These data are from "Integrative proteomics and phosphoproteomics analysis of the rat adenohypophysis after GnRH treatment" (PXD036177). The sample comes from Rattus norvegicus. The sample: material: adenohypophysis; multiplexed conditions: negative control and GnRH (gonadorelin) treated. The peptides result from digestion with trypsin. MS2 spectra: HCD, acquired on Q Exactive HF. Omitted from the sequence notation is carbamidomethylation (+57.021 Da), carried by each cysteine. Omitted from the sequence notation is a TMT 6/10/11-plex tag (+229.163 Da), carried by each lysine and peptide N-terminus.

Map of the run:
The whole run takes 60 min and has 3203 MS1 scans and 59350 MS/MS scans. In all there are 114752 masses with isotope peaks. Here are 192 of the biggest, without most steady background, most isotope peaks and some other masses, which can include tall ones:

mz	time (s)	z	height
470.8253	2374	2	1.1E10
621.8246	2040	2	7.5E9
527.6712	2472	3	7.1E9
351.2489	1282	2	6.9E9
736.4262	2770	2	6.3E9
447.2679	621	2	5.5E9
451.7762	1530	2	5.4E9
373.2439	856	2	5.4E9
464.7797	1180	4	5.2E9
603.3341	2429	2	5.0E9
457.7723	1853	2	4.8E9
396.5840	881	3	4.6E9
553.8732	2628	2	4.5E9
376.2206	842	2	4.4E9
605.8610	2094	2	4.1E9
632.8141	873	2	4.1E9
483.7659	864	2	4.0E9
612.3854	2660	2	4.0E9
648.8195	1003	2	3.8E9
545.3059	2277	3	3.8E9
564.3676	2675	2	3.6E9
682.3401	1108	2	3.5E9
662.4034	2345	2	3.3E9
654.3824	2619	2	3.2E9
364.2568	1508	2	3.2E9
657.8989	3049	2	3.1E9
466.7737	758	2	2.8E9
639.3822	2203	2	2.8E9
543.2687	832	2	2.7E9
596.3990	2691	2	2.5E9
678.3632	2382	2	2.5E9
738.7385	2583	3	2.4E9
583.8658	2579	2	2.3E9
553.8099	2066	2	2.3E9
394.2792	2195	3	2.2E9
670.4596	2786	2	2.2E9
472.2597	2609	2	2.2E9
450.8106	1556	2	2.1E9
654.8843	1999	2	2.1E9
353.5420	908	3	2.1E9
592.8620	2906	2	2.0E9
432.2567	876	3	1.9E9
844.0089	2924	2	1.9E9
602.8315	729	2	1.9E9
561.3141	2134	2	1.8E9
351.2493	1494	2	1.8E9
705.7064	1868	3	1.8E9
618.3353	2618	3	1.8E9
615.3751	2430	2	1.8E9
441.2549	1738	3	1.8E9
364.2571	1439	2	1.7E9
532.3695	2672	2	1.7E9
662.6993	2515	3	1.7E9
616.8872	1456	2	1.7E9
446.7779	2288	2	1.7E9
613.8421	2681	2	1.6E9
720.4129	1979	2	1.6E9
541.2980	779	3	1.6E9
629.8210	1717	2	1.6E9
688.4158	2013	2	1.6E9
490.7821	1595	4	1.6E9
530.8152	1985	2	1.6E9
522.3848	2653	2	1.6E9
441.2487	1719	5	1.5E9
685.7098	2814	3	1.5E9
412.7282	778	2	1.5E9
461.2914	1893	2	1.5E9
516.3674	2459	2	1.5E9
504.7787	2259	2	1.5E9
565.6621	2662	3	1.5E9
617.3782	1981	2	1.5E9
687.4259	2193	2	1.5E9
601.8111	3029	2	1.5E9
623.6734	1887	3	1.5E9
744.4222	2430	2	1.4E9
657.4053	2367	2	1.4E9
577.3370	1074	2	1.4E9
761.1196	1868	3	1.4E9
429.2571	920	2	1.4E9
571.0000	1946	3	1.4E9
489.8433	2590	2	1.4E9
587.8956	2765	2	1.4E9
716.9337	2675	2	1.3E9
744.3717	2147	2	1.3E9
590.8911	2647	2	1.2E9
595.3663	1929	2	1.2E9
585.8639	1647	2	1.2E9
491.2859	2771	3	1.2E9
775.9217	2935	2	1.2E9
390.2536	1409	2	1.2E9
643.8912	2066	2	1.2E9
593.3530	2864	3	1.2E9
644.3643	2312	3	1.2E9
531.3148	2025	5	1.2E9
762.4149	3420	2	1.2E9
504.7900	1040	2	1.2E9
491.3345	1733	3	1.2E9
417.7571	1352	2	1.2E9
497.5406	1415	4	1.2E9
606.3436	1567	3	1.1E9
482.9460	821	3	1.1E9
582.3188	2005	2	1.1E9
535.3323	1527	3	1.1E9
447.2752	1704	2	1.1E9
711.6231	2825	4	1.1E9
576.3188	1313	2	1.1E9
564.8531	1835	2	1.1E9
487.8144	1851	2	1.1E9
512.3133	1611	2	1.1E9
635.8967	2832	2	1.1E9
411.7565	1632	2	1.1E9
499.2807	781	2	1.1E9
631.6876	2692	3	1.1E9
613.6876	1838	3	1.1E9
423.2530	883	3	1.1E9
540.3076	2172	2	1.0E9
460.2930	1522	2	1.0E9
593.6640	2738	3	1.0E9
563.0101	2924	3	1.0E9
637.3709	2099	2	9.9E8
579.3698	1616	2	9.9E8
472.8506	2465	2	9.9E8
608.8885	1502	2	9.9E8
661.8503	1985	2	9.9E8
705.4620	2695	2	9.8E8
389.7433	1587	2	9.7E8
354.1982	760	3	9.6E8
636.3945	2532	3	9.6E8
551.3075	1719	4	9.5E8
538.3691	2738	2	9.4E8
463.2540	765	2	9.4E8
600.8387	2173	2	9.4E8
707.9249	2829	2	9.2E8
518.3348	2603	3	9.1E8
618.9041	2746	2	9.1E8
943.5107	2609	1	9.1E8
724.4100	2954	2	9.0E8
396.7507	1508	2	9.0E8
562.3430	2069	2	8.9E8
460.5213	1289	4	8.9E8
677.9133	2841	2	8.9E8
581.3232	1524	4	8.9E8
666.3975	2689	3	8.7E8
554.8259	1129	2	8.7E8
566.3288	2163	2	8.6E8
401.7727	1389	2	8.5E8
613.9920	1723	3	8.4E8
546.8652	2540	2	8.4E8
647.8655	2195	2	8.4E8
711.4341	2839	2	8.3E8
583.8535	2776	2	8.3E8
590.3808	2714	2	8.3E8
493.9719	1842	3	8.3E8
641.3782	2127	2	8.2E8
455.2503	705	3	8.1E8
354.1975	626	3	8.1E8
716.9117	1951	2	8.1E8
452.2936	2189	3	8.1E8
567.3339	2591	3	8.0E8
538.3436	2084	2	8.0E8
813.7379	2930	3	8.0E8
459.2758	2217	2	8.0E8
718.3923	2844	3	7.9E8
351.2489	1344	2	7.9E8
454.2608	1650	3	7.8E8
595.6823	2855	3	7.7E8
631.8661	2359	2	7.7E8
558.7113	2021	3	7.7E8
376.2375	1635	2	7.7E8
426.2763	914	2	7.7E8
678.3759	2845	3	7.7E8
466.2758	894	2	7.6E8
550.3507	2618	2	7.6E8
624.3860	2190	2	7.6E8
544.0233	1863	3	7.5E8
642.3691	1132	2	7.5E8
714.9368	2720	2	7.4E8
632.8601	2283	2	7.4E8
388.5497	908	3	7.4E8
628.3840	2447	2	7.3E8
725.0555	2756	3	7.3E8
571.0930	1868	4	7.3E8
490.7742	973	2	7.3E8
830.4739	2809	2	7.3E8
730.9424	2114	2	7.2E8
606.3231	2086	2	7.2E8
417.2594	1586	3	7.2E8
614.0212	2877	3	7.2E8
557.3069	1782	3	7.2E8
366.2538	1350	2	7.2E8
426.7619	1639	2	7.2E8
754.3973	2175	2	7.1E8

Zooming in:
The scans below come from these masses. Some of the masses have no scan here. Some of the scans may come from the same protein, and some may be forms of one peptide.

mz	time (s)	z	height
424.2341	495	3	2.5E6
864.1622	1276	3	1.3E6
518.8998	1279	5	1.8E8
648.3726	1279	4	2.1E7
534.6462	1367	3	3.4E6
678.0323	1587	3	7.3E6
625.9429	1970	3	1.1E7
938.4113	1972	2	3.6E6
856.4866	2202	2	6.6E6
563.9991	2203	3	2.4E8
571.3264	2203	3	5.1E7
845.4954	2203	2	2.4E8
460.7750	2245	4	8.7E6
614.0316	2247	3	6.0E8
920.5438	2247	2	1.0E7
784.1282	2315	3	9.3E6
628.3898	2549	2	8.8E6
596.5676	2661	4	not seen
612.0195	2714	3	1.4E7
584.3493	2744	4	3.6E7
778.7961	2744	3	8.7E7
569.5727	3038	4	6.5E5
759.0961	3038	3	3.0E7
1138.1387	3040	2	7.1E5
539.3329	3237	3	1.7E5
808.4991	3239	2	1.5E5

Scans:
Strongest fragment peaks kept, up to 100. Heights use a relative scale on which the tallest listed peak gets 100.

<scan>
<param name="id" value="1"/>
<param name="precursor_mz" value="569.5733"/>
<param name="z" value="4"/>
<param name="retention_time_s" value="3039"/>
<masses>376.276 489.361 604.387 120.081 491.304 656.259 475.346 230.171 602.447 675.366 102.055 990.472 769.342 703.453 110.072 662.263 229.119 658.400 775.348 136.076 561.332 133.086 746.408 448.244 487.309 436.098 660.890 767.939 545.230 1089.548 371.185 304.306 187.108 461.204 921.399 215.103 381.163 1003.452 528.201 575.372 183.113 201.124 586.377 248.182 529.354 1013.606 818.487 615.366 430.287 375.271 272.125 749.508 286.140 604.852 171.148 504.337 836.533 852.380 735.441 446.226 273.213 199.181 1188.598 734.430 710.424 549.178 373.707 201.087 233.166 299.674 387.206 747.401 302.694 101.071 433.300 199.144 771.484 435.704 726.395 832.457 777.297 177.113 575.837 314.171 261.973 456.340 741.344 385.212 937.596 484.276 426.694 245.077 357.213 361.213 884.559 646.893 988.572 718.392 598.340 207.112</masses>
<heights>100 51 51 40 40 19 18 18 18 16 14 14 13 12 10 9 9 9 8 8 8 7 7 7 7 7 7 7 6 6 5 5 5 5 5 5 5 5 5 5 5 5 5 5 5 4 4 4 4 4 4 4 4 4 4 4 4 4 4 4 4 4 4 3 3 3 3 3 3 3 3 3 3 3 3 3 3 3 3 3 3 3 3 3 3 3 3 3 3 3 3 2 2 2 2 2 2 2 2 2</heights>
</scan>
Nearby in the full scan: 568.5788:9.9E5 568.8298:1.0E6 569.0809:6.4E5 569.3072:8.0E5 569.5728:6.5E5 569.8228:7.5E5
Peak identities: 376.28: y1 +K | 475.35: y2 +V | 604.39: y3 +E | 302.69: y3++ | 703.45: y4 +V | 988.57: y7 +GDL | 361.21: b1 +M | 448.24: b2 +S | 561.33: b3 +I | 675.37: b4 +N | 746.41: b5 +A | 990.47: b7 +ED | 1089.55: b8 +V | 1188.60: b9 +V | 586.38: y3-H2O | 272.13: int VGD | 286.14: int GDL | 314.17: int DVV | 385.21: int VGDL | 102.06: E immonium | 230.17: whole tag
Peptide call: MSINAEDVVVGDLVEVK
How sure: very strong, 99%
Protein: Sodium/potassium-transporting ATPase subunit alpha-1 (Atp1a1, P06685)

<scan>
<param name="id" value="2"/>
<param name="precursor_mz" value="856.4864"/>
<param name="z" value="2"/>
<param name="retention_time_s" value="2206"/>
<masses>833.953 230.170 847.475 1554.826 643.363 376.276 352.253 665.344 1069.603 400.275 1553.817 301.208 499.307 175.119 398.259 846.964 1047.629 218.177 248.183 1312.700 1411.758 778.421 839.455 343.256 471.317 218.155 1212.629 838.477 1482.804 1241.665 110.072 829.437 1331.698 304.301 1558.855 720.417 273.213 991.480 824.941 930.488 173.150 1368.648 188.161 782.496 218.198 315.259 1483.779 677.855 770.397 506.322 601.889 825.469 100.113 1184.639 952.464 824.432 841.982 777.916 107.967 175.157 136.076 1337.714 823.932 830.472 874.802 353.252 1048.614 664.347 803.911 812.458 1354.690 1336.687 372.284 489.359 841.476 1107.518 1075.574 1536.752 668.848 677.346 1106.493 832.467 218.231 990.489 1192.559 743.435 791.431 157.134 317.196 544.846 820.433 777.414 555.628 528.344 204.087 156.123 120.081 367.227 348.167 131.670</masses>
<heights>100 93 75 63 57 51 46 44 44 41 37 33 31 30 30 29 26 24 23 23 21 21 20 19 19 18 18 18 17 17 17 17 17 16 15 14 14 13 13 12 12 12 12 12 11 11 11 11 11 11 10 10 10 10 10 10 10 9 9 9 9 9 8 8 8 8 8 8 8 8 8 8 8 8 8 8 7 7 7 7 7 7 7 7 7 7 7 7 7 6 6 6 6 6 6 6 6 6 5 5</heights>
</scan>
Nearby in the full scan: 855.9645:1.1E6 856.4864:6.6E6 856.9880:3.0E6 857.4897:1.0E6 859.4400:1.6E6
Peak identities: 376.28: y1 +K | 489.36: y2 +L | 1069.60: y8 | 1184.64: y9 +D | 1241.67: y10 +G | 1312.70: y11 +A | 1411.76: y12 +V | 301.21: b1 +A | 400.28: b2 +V | 471.32: b3 +A | 528.34: b4 +G | 643.36: b5 +D | 952.46: b8 +ASE(na) | 1336.69: b12 | 273.21: a1 | 372.28: a2 | 847.48: parent-H2O++ | 230.17: whole tag
Peptide call: AVAGDASESALLK + a sodium ion in place of a proton (+21.982 Da) (site open)
How sure: strong, 90%
Protein: Sodium/potassium-transporting ATPase subunit alpha-1 (Atp1a1, P06685)

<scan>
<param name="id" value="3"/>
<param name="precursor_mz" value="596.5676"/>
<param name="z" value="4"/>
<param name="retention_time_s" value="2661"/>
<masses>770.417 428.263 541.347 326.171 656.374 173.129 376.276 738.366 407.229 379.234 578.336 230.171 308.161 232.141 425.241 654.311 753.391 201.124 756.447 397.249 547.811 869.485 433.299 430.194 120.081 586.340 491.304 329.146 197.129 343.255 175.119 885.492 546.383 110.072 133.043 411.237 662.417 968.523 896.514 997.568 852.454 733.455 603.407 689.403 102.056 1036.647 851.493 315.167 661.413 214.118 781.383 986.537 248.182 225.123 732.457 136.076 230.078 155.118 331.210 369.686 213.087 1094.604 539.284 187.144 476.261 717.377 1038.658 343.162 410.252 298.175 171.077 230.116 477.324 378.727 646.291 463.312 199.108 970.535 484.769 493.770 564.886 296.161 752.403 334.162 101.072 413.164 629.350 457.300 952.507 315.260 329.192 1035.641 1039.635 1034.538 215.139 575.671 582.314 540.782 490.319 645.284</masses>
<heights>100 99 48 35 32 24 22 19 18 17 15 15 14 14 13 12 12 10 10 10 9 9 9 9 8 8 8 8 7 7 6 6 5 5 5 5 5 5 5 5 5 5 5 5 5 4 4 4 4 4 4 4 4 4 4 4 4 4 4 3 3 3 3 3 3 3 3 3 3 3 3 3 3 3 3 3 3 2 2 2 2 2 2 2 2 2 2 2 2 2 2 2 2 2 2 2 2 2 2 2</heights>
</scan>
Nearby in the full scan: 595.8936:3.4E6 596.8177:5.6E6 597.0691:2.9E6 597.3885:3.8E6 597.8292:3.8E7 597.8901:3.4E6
Peak identities: 376.28: y1 +K | 491.30: y2 +D | 578.34: y3 +S | 738.37: y4 +C | 369.69: y4++ | 952.51: y6 +TI | 457.30: b2 +NL | 586.34: b3 +E | 756.45: b5 +AV | 885.49: b6 +E | 986.54: b7 +T | 968.52: b7-H2O | 102.06: E immonium | 133.04: C(cam) immonium | 230.17: whole tag
Peptide call: NLEAVETLGSTSTICSDK
How sure: strong, 90%
Protein: Sodium/potassium-transporting ATPase subunit alpha-1 (Atp1a1, P06685) (or a close relative)

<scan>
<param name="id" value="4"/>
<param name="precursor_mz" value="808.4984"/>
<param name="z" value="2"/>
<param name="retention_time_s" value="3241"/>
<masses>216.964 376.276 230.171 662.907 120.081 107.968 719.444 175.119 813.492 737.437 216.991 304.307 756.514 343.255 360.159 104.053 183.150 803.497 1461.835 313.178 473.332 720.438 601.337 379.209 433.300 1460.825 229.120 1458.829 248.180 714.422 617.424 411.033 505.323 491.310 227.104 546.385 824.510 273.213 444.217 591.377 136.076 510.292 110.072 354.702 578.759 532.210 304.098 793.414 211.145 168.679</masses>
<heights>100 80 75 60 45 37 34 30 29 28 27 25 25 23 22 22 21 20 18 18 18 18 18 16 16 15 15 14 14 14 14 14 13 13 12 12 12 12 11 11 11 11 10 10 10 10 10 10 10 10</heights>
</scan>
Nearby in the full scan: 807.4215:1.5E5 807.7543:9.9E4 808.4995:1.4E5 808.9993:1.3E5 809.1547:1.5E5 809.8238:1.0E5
Peak identities: 376.28: y1 +K | 433.30: y2 +G | 546.39: y3 +I | 617.42: y4 +A | 803.50: y5 +W | 343.26: b1 +L | 601.34: b3 +EE | 714.42: b4 +L | 813.49: b5 +V | 230.17: whole tag
Peptide call: LEELVWAIGK
How sure: very strong, 99%
Protein: DIS3-like exonuclease 1 (Dis3l, Q5U2P0)

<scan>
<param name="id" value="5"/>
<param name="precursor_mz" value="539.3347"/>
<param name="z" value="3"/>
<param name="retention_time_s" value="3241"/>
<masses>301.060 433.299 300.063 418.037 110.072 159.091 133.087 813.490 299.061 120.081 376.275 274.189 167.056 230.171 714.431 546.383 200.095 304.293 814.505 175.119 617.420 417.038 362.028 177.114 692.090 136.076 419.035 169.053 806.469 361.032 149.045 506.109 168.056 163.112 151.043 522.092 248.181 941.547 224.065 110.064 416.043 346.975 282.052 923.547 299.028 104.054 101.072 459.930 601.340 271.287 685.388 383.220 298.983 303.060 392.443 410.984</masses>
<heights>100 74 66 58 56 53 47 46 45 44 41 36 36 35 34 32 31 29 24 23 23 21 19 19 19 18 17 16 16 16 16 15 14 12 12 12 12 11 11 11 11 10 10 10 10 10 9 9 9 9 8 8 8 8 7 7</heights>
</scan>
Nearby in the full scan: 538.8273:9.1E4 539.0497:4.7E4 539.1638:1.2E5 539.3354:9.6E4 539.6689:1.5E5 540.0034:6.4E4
Same neutral mass as scan 4, in a different charge state and at about the same time. The peaks in common include that scan's b3, b4, b5, y1, y2, y3 and y4.
Peak identities: 376.28: y1 +K | 433.30: y2 +G | 546.38: y3 +I | 617.42: y4 +A | 601.34: b3 +LEE | 714.43: b4 +L | 813.49: b5 +V | 159.09: W immonium | 230.17: whole tag
Peptide call: LEELVWAIGK
How sure: very strong, 99%
Protein: DIS3-like exonuclease 1 (Dis3l, Q5U2P0)

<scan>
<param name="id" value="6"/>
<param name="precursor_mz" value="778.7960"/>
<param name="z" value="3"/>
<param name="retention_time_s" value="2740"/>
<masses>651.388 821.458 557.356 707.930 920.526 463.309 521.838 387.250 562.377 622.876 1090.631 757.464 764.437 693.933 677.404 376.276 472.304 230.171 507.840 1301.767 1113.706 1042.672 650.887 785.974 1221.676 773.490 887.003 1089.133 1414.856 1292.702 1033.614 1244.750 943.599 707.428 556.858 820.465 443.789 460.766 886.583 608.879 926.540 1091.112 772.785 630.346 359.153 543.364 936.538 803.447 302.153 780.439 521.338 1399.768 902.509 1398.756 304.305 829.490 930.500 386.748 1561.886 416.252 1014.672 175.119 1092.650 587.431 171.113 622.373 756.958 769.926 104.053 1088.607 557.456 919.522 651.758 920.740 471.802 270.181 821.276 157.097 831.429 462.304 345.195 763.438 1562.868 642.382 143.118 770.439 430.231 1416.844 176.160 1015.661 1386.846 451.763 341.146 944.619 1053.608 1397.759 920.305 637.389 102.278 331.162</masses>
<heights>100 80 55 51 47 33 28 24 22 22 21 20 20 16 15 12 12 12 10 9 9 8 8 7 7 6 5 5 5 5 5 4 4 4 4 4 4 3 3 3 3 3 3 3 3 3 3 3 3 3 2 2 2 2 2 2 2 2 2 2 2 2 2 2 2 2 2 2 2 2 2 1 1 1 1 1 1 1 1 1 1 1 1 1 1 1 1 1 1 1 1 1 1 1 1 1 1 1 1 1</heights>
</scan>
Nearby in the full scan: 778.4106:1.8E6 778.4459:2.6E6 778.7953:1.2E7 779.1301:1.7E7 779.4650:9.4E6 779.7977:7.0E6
Peak identities: 376.28: y1 +K | 463.31: y2 +S | 562.38: y3 +V | 677.40: y4 +D | 764.44: y5 +S | 821.46: y6 +G | 920.53: y7 +V | 460.77: y7++ | 1033.61: y8 +I | 1090.63: y9 +G | 1221.68: y10 +M | 1292.70: y11 +A | 1561.89: y14 +IGV | 587.43: b1 +K | 773.49: b3 +AD | 387.25: b3++ | 886.58: b4 +I | 443.79: b4++ | 943.60: b5 +G | 472.30: b5++ | 1042.67: b6 +V | 521.84: b6++ | 1113.71: b7 +A | 557.36: b7++ | 1244.75: b8 +M | 622.88: b8++ | 1301.77: b9 +G | 651.39: b9++ | 1414.86: b10 +I | 707.93: b10++ | 757.46: b11++ +V | 785.97: b12++ +G | 829.49: b13++ +S | 887.00: b14++ +D | 936.54: b15++ +V | 803.45: y6-H2O | 902.51: y7-H2O | 451.76: y7-H2O++ | 642.38: b9-H2O++ | 1014.67: a6 | 772.79: parent-H2O+++ | 143.12: int IG-CO | 157.10: int GV | 171.11: int IG | 270.18: int IGV | 302.15: int VAM | 104.05: M immonium | 230.17: whole tag
Peptide call: KADIGVAMGIVGSDVSK
How sure: very strong, 99%
Protein: Sodium/potassium-transporting ATPase subunit alpha-1 (Atp1a1, P06685)

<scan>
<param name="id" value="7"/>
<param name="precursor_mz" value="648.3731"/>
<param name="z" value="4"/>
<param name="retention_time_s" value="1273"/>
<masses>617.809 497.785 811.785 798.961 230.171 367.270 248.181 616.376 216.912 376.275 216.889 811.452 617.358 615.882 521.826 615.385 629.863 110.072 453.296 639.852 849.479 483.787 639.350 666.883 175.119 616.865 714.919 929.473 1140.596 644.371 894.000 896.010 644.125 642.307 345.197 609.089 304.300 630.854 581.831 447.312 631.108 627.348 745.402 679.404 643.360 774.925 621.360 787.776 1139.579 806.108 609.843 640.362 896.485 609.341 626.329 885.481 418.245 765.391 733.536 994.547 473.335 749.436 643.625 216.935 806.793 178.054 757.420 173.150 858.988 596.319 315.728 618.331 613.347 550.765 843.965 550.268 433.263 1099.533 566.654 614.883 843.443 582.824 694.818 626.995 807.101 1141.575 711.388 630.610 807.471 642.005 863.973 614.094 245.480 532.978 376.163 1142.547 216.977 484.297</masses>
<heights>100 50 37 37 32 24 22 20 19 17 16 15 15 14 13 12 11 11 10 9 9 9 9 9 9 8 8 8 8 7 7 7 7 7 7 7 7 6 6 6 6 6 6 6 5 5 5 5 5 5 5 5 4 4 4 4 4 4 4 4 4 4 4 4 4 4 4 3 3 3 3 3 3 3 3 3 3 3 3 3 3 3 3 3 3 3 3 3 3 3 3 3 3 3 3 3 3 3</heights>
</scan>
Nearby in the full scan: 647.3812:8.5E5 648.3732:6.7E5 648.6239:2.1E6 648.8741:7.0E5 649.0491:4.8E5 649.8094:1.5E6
Peak identities: 376.28: y1 +K | 733.54: y2 +K | 367.27: y2++ | 453.30: y4++ +GD | 521.83: y5++ +H | 629.86: y7++ +SE | 679.40: y8++ +V | 714.92: y9++ +A | 798.96: y11++ +PA | 532.98: y11+++ | 749.44: y14+++ +KYE | 345.20: b1 +D | 433.26: b3++ +KY | 497.79: b4++ +E | 581.83: b6++ +PA | 666.88: b8++ +AV | 774.93: b10++ +SE | 843.44: b11++ +H | 929.47: b13++ +GD | 644.13: parent-NH3++++ | 110.07: H immonium | 230.17: whole tag | 644.37: parent-NH3++++ isotope
Peptide call: DKYEPAAVSEHGDKK
How sure: very strong, 99%
Protein: Sodium/potassium-transporting ATPase subunit alpha-1 (Atp1a1, P06685)

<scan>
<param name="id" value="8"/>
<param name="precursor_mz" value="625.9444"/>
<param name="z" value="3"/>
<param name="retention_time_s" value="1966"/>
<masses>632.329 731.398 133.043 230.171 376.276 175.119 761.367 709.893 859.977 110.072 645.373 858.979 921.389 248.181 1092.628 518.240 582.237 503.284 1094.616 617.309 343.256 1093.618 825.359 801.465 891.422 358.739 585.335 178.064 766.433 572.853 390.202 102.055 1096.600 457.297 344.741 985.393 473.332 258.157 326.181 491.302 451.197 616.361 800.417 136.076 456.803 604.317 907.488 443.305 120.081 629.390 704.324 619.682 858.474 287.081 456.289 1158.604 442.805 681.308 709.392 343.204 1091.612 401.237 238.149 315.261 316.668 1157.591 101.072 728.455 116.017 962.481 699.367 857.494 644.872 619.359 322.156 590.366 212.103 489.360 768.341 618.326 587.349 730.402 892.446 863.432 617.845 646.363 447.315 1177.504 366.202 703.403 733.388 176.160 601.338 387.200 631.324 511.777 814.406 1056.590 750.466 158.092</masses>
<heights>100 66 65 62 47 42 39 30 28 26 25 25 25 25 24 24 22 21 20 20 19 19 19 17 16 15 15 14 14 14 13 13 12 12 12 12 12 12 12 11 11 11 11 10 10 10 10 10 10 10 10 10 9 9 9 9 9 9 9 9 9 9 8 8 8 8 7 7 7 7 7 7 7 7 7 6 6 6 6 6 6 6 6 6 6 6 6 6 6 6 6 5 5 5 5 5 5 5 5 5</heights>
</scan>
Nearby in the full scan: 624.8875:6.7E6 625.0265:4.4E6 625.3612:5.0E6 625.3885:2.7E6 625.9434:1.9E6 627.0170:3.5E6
Peak identities: 175.12: y1 +R | 322.16: y2 +M(ox) | 451.20: y3 +E | 582.24: y4 +M | 681.31: y5 +V | 768.34: y6 +S | 825.36: y7 +G | 985.39: y8 +C | 390.20: b1 +C | 503.28: b2 +I | 632.33: b3 +E | 731.40: b4 +V | 891.42: b5 +C | 158.09: y1-NH3 | 258.16: y2-CH4SO | 387.20: y3-CH4SO | 518.24: y4-CH4SO | 617.31: y5-CH4SO | 761.37: y7-CH4SO | 921.39: y8-CH4SO | 1177.50: b8-H2O | 703.40: a4 | 863.43: a5 | 102.06: E immonium | 133.04: C(cam) immonium | 230.17: whole tag
Peptide call: CIEVCCGSVMEM(ox)R
How sure: very strong, 98%
Protein: Sodium/potassium-transporting ATPase subunit alpha-1 (Atp1a1, P06685)

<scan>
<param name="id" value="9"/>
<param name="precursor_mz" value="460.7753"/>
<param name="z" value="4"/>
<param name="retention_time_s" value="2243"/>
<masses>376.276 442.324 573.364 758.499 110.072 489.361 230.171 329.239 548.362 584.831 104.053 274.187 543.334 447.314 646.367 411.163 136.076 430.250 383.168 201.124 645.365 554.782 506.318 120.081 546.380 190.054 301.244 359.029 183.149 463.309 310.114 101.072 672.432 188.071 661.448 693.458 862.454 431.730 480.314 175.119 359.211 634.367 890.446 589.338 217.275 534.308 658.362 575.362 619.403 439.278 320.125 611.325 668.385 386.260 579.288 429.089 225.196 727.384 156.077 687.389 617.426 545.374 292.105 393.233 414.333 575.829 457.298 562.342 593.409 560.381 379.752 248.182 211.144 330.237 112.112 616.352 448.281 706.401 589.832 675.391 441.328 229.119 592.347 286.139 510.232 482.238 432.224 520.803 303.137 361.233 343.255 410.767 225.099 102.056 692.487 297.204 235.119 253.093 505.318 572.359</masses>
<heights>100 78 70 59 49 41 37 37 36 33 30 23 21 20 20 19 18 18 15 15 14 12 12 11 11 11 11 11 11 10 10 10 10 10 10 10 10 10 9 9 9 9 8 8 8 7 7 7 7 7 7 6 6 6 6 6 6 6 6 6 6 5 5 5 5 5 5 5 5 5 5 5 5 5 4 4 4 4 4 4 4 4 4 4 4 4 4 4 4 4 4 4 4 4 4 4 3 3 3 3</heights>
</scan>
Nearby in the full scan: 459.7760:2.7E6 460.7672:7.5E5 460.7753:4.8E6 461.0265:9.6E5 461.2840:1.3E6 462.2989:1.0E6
Peak identities: 376.28: y1 +K | 447.31: y2 +A | 548.36: y3 +T | 661.45: y4 +I | 758.50: y5 +P | 379.75: y5++ | 448.28: y6++ +H | 534.31: y8++ +GD | 584.83: y9++ +T | 634.37: y10++ +V | 329.24: b1 +V | 442.32: b2 +I | 573.36: b3 +M | 672.43: b4 +V | 439.28: y6-H2O++ | 575.83: y9-H2O++ | 301.24: a1 | 414.33: a2 | 545.37: a3 | 183.15: int PI-CO | 201.12: int VT | 211.14: int PI | 225.10: int DH-CO | 235.12: int HP | 253.09: int DH | 310.11: int GDH | 411.16: int TGDH | 104.05: M immonium | 110.07: H immonium | 230.17: whole tag
Peptide call: VIMVTGDHPITAK
How sure: very strong, 99%
Protein: Sodium/potassium-transporting ATPase subunit alpha-1 (Atp1a1, P06685) (or a close relative)

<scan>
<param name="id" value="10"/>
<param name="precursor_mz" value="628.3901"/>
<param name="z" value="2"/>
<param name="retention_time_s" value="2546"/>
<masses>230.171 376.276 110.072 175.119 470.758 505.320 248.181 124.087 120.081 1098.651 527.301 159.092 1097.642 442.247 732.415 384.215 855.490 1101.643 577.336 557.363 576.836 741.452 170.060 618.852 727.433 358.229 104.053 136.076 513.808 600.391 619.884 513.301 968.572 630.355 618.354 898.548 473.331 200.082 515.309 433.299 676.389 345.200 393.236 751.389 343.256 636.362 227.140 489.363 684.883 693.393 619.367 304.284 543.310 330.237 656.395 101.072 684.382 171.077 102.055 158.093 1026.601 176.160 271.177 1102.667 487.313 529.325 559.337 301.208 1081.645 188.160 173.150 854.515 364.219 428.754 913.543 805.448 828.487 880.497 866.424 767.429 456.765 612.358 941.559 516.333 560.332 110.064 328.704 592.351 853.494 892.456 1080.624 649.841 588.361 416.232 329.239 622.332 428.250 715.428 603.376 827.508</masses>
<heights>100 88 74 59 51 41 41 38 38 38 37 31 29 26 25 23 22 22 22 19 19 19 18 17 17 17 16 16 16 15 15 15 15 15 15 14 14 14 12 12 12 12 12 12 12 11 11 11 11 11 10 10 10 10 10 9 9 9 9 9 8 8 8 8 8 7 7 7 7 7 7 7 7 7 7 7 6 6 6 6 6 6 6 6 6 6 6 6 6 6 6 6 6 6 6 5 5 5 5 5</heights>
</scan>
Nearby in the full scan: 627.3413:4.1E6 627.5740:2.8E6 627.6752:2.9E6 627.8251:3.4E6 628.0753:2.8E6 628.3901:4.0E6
Peak identities: 175.12: y1 +R | 600.39: y5 | 827.51: y7 +NL | 898.55: y8 +A | 358.23: b1 +Q | 543.31: b3 +AN | 656.40: b4 +L | 727.43: b5 +A | 855.49: b6 +Q | 968.57: b7 +L | 158.09: y1-NH3 | 271.18: y2-NH3 | 330.24: a1 | 515.31: a3 | 101.07: Q immonium | 230.17: whole tag
Peptide call: QANLAQLLR
How sure: very strong, 99%
Protein: Coiled-coil domain containing 149 (Ccdc149, A0A8I6ARX4)

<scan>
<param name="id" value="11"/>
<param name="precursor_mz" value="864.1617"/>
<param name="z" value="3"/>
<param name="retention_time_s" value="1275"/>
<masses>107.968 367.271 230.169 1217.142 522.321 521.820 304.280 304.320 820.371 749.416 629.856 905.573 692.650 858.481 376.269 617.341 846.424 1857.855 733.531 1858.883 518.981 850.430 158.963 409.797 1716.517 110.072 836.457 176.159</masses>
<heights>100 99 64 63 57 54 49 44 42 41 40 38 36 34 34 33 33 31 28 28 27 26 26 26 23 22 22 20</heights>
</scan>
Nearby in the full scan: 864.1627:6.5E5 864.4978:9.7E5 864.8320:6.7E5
The same neutral mass as scan 7, at another charge and at about the same time. Shared peaks include that scan's y1, y2, y2++, y5++ and y7++.
Peak identities: 376.27: y1 +K | 733.53: y2 +K | 367.27: y2++ | 905.57: y4 +GD | 521.82: y5++ +H | 629.86: y7++ +SE | 617.34: b7++ | 858.48: parent-NH3+++ | 110.07: H immonium | 230.17: whole tag | 522.32: y5++ isotope
Peptide call: DKYEPAAVSEHGDKK
How sure: strong, 90%
Protein: Sodium/potassium-transporting ATPase subunit alpha-1 (Atp1a1, P06685)

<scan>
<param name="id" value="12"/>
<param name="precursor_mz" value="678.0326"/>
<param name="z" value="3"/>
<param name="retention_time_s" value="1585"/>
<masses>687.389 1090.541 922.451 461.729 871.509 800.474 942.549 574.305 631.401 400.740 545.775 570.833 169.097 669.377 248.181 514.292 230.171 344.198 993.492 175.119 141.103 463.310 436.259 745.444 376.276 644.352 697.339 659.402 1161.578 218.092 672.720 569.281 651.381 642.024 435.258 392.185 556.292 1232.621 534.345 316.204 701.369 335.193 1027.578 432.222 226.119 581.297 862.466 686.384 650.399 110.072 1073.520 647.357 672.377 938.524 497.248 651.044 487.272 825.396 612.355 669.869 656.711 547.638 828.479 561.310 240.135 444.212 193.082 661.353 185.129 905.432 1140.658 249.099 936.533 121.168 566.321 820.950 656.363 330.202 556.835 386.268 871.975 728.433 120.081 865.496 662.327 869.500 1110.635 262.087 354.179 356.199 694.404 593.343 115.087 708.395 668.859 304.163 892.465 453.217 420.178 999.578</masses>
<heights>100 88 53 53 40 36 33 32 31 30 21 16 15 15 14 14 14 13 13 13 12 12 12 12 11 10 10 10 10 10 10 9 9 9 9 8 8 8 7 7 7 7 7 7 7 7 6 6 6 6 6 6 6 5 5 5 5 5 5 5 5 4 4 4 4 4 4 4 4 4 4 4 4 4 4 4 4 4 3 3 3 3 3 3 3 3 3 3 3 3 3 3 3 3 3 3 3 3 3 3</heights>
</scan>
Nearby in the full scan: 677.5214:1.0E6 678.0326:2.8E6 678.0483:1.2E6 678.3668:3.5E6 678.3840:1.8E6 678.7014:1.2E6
Peak identities: 175.12: y1 +R | 304.16: y2 +E | 432.22: y3 +Q | 569.28: y4 +H | 697.34: y5 +Q | 825.40: y6 +Q | 922.45: y7 +P | 461.73: y7++ | 993.49: y8 +A | 497.25: y8++ | 1090.54: y9 +P | 545.78: y9++ | 1161.58: y10 +A | 581.30: y10++ | 1232.62: y11 +A | 487.27: b3 +GAE | 574.31: b4 +S | 687.39: b5 +I | 800.47: b6 +L | 871.51: b7 +A | 942.55: b8 +A | 1110.64: b10 +PA | 905.43: y7-NH3 | 453.22: y7-NH3++ | 1073.52: y9-NH3 | 556.29: b4-H2O | 669.38: b5-H2O | 141.10: int AP-CO | 169.10: int AP | 185.13: int LA | 226.12: int PQ | 240.14: int AAP | 354.18: int PQQ | 110.07: H immonium | 230.17: whole tag
Peptide call: GAESILAAPAPQQHQER
How sure: very strong, 99%
Protein: Ataxin 2-like (Atxn2l, A0A0G2JYE0)

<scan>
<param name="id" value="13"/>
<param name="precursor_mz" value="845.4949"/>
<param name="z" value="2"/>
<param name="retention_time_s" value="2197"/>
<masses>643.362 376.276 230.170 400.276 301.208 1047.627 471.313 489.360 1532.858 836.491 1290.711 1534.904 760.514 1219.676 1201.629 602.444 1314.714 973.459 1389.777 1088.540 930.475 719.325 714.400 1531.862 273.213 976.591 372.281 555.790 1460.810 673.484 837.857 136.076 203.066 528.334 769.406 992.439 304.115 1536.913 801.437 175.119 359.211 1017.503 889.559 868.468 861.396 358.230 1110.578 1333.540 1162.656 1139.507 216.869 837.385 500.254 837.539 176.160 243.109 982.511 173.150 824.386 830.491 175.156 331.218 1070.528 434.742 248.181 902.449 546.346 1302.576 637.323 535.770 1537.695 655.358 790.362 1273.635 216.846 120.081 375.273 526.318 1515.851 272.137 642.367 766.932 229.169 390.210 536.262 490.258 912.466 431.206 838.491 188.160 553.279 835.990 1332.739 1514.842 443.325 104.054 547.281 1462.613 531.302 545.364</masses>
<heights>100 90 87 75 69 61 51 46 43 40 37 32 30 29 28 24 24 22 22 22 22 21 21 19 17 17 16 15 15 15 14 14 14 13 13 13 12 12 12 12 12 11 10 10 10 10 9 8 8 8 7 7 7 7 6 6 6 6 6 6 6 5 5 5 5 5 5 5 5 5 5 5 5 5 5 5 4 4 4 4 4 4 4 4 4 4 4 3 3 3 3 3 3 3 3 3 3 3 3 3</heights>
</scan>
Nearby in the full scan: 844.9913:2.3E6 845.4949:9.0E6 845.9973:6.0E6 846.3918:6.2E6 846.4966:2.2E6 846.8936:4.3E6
Relative to scan 2, the neutral mass is about 21.98 Da lighter. The peaks in common include scan 2's b1, b2, b3, b4, b5, y1 and y2. Shifted by that mass: scan 2's b8 to 930.48, b12 to 1314.71, y8 to 1047.63, y9 to 1162.66, y10 to 1219.68.
Peak identities: 376.28: y1 +K | 489.36: y2 +L | 602.44: y3 +L | 673.48: y4 +A | 760.51: y5 +S | 889.56: y6 +E | 976.59: y7 +S | 1047.63: y8 +A | 1162.66: y9 +D | 1219.68: y10 +G | 1290.71: y11 +A | 1389.78: y12 +V | 301.21: b1 +A | 400.28: b2 +V | 471.31: b3 +A | 528.33: b4 +G | 643.36: b5 +D | 714.40: b6 +A | 801.44: b7 +S | 930.48: b8 +E | 1017.50: b9 +S | 1088.54: b10 +A | 1201.63: b11 +L | 1314.71: b12 +L | 912.47: b8-H2O | 1070.53: b10-H2O | 273.21: a1 | 372.28: a2 | 836.49: parent-H2O++ | 304.12: int SES | 230.17: whole tag
Peptide call: AVAGDASESALLK
How sure: very strong, 99%
Protein: Sodium/potassium-transporting ATPase subunit alpha-1 (Atp1a1, P06685)
Probably mixed in: EMNDAAMFYTNR [z=2] - 175.12: y1 | 390.21: y3 | 719.33: b4 | 790.36: b5 | 861.40: b6 | 973.46: y8 | 992.44: b7 | 1139.51: b8 | 1302.58: b9

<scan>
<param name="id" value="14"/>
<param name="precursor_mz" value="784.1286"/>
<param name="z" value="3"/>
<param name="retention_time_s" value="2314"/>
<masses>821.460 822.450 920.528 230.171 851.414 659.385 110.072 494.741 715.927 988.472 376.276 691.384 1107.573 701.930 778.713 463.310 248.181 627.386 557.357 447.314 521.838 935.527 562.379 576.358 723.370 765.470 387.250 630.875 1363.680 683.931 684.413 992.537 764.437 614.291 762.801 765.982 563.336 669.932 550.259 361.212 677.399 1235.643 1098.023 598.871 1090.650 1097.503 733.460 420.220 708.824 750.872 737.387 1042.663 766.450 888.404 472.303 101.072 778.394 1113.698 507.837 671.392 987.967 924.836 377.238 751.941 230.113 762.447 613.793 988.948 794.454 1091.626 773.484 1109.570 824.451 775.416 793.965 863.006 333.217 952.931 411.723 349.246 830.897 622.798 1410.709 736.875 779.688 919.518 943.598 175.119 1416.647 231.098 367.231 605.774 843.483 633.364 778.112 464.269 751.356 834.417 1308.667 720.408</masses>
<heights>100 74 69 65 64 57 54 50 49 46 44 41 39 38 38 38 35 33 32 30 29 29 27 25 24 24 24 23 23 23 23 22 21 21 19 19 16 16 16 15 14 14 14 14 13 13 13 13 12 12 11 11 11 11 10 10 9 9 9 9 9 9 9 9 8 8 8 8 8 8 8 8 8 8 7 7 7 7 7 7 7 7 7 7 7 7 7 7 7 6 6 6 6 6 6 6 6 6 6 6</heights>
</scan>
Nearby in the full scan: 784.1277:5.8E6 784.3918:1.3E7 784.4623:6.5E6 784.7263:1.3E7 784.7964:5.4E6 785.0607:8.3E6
Against scan 6, the neutral mass is about 16.00 Da heavier. The peaks in common include that scan's b7++, y1, y2, y3, y4, y5, y6 and y7. Shifted by that mass, divided by the ion's charge: that scan's b8++ to 630.88, b9++ to 659.39, b10++ to 715.93, b12++ to 793.97.
Peak identities: 376.28: y1 +K | 463.31: y2 +S | 562.38: y3 +V | 677.40: y4 +D | 764.44: y5 +S | 821.46: y6 +G | 920.53: y7 +V | 387.25: b3++ +KAD | 943.60: b5 +IG | 472.30: b5++ | 1042.66: b6 +V | 521.84: b6++ | 1113.70: b7 +A | 557.36: b7++ | 630.88: b8++ +M(ox) | 659.39: b9++ +G | 715.93: b10++ +I | 793.97: b12++ +VG | 935.53: b15-H2O++ | 230.17: whole tag
Peptide call: KADIGVAM(ox)GIVGSDVSK
How sure: very strong, 99%
Protein: Sodium/potassium-transporting ATPase subunit alpha-1 (Atp1a1, P06685)
Probably mixed in: FSVCVLGDQQHCDEAK [z=3] - 447.31: y2 | 464.27: b2 | 576.36: y3 | 691.38: y4 | 723.37: b4 | 851.41: y5 | 988.47: y6 | 1107.57: b8 | 1416.65: y10

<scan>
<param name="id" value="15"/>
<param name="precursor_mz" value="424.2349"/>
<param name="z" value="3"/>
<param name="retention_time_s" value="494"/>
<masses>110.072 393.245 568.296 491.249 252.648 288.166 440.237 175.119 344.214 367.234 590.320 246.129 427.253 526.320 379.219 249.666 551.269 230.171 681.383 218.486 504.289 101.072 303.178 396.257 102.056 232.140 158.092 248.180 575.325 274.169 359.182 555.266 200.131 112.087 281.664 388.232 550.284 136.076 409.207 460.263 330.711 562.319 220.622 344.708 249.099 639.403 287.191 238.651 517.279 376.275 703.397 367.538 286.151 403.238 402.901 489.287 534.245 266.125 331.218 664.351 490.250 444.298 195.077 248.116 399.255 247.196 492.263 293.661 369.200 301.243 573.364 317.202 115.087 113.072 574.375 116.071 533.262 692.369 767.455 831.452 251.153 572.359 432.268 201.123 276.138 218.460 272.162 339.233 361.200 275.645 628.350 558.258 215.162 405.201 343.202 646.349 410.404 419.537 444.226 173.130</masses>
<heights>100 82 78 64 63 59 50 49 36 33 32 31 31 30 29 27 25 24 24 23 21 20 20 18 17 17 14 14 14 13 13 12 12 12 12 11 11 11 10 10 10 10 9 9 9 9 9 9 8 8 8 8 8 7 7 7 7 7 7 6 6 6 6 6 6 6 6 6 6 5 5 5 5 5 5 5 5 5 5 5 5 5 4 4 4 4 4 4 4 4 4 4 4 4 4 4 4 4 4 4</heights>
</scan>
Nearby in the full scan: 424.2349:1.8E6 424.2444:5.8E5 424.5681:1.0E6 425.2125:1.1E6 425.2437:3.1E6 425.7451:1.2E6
Peak identities: 175.12: y1 +R | 303.18: y2 +Q | 440.24: y3 +H | 220.62: y3++ | 568.30: y4 +Q | 681.38: y5 +I | 344.21: b1 +N | 491.25: b2 +M(ox) | 590.32: b3 +V | 703.40: b4 +I | 158.09: y1-NH3 | 286.15: y2-NH3 | 550.28: y4-H2O | 551.27: y4-NH3 | 276.14: y4-NH3++ | 664.35: y5-NH3 | 427.25: b2-CH4SO | 526.32: b3-CH4SO | 639.40: b4-CH4SO | 562.32: a3 | 402.90: parent-CH4SO+++ | 101.07: Q immonium | 110.07: H immonium | 112.09: R-NH3 immonium | 230.17: whole tag | 403.24: parent-CH4SO+++ isotope
Peptide call: NM(ox)VIQHQR
How sure: very strong, 99%
Protein: Coiled-coil domain containing 149 (Ccdc149, A0A8I6ARX4)

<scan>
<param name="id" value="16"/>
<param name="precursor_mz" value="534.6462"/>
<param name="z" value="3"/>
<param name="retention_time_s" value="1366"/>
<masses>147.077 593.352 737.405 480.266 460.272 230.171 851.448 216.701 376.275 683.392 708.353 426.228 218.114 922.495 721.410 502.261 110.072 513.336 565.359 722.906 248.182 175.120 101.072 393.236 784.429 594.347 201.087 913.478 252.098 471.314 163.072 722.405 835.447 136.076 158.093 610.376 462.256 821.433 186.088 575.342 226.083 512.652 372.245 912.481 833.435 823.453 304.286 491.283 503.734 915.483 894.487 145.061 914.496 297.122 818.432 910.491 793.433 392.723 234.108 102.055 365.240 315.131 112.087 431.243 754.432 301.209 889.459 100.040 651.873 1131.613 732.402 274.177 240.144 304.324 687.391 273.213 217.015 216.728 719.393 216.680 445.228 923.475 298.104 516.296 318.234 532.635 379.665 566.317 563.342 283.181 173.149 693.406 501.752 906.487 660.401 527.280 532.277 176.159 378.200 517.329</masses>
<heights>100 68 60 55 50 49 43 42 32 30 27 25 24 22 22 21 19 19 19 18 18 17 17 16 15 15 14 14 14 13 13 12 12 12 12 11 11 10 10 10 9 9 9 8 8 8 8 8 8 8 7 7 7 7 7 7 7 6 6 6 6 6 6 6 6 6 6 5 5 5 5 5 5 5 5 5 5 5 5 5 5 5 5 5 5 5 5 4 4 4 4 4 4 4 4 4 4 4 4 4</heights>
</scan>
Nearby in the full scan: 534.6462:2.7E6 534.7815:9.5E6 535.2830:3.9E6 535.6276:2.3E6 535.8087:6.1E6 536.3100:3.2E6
Peak identities: 175.12: y1 +R | 460.27: y6++ | 1131.61: y8 +PD | 566.32: y8++ | 301.21: b1 +A | 372.25: b2 +A | 471.31: b3 +V | 683.39: b5 +PD | 754.43: b6 +A | 158.09: y1-NH3 | 732.40: y4-NH3 | 273.21: a1 | 112.09: R-NH3 immonium | 230.17: whole tag
Peptide call: AAVPDAVGKCR
How sure: strong, 90%
Protein: Sodium/potassium-transporting ATPase subunit alpha-1 (Atp1a1, P06685) (or a close relative)

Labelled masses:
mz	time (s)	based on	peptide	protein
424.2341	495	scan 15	NM(ox)VIQHQR	Ccdc149
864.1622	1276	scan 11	DKYEPAAVSEHGDKK	Atp1a1
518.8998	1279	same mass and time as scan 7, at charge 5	DKYEPAAVSEHGDKK	Atp1a1
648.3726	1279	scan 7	DKYEPAAVSEHGDKK	Atp1a1
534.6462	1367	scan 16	AAVPDAVGKCR	Atp1a1 (or a close relative)
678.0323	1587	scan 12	GAESILAAPAPQQHQER	Atxn2l
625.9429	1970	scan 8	CIEVCCGSVMEM(ox)R	Atp1a1
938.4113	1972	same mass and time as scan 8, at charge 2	CIEVCCGSVMEM(ox)R	Atp1a1
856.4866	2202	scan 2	AVAGDASESALLK, carrying a sodium ion in place of a proton (+21.982 Da) at an undetermined site	Atp1a1
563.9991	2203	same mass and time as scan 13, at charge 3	AVAGDASESALLK	Atp1a1
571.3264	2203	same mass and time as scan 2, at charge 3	AVAGDASESALLK plus a sodium ion in place of a proton (+21.982 Da), site not determined	Atp1a1
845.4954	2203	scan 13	AVAGDASESALLK	Atp1a1
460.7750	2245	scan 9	VIMVTGDHPITAK	Atp1a1 (or a close relative)
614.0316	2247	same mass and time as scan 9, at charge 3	VIMVTGDHPITAK	Atp1a1 (or a close relative)
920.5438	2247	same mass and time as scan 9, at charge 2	VIMVTGDHPITAK	Atp1a1 (or a close relative)
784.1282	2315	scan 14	KADIGVAM(ox)GIVGSDVSK	Atp1a1
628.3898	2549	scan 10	QANLAQLLR	Ccdc149
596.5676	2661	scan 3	NLEAVETLGSTSTICSDK	Atp1a1 (or a close relative)
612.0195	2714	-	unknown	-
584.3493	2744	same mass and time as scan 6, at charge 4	KADIGVAMGIVGSDVSK	Atp1a1
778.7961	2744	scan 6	KADIGVAMGIVGSDVSK	Atp1a1
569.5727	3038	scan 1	MSINAEDVVVGDLVEVK	Atp1a1
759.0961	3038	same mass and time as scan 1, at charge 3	MSINAEDVVVGDLVEVK	Atp1a1
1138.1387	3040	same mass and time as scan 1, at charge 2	MSINAEDVVVGDLVEVK	Atp1a1
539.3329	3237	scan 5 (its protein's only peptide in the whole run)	LEELVWAIGK	Dis3l (rests on one peptide)
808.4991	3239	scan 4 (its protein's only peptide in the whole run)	LEELVWAIGK	Dis3l (rests on one peptide)

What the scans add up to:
- Scans 1, 2, 3, 6, 7, 8, 9, 11, 13, 14 and 16: 8 peptides of Sodium/potassium-transporting ATPase subunit alpha-1 (Atp1a1, P06685). These scans cover residues 8-22, 178-194, 360-377, 446-471, 597-607, 613-625 and 727-743 of its 1023 residues. 3 of the peptides could also come from a close relative.
- Scans 10 and 15: 2 peptides of Coiled-coil domain containing 149 (Ccdc149, A0A8I6ARX4). These scans cover residues 102-110 and 325-332 of its 543 residues.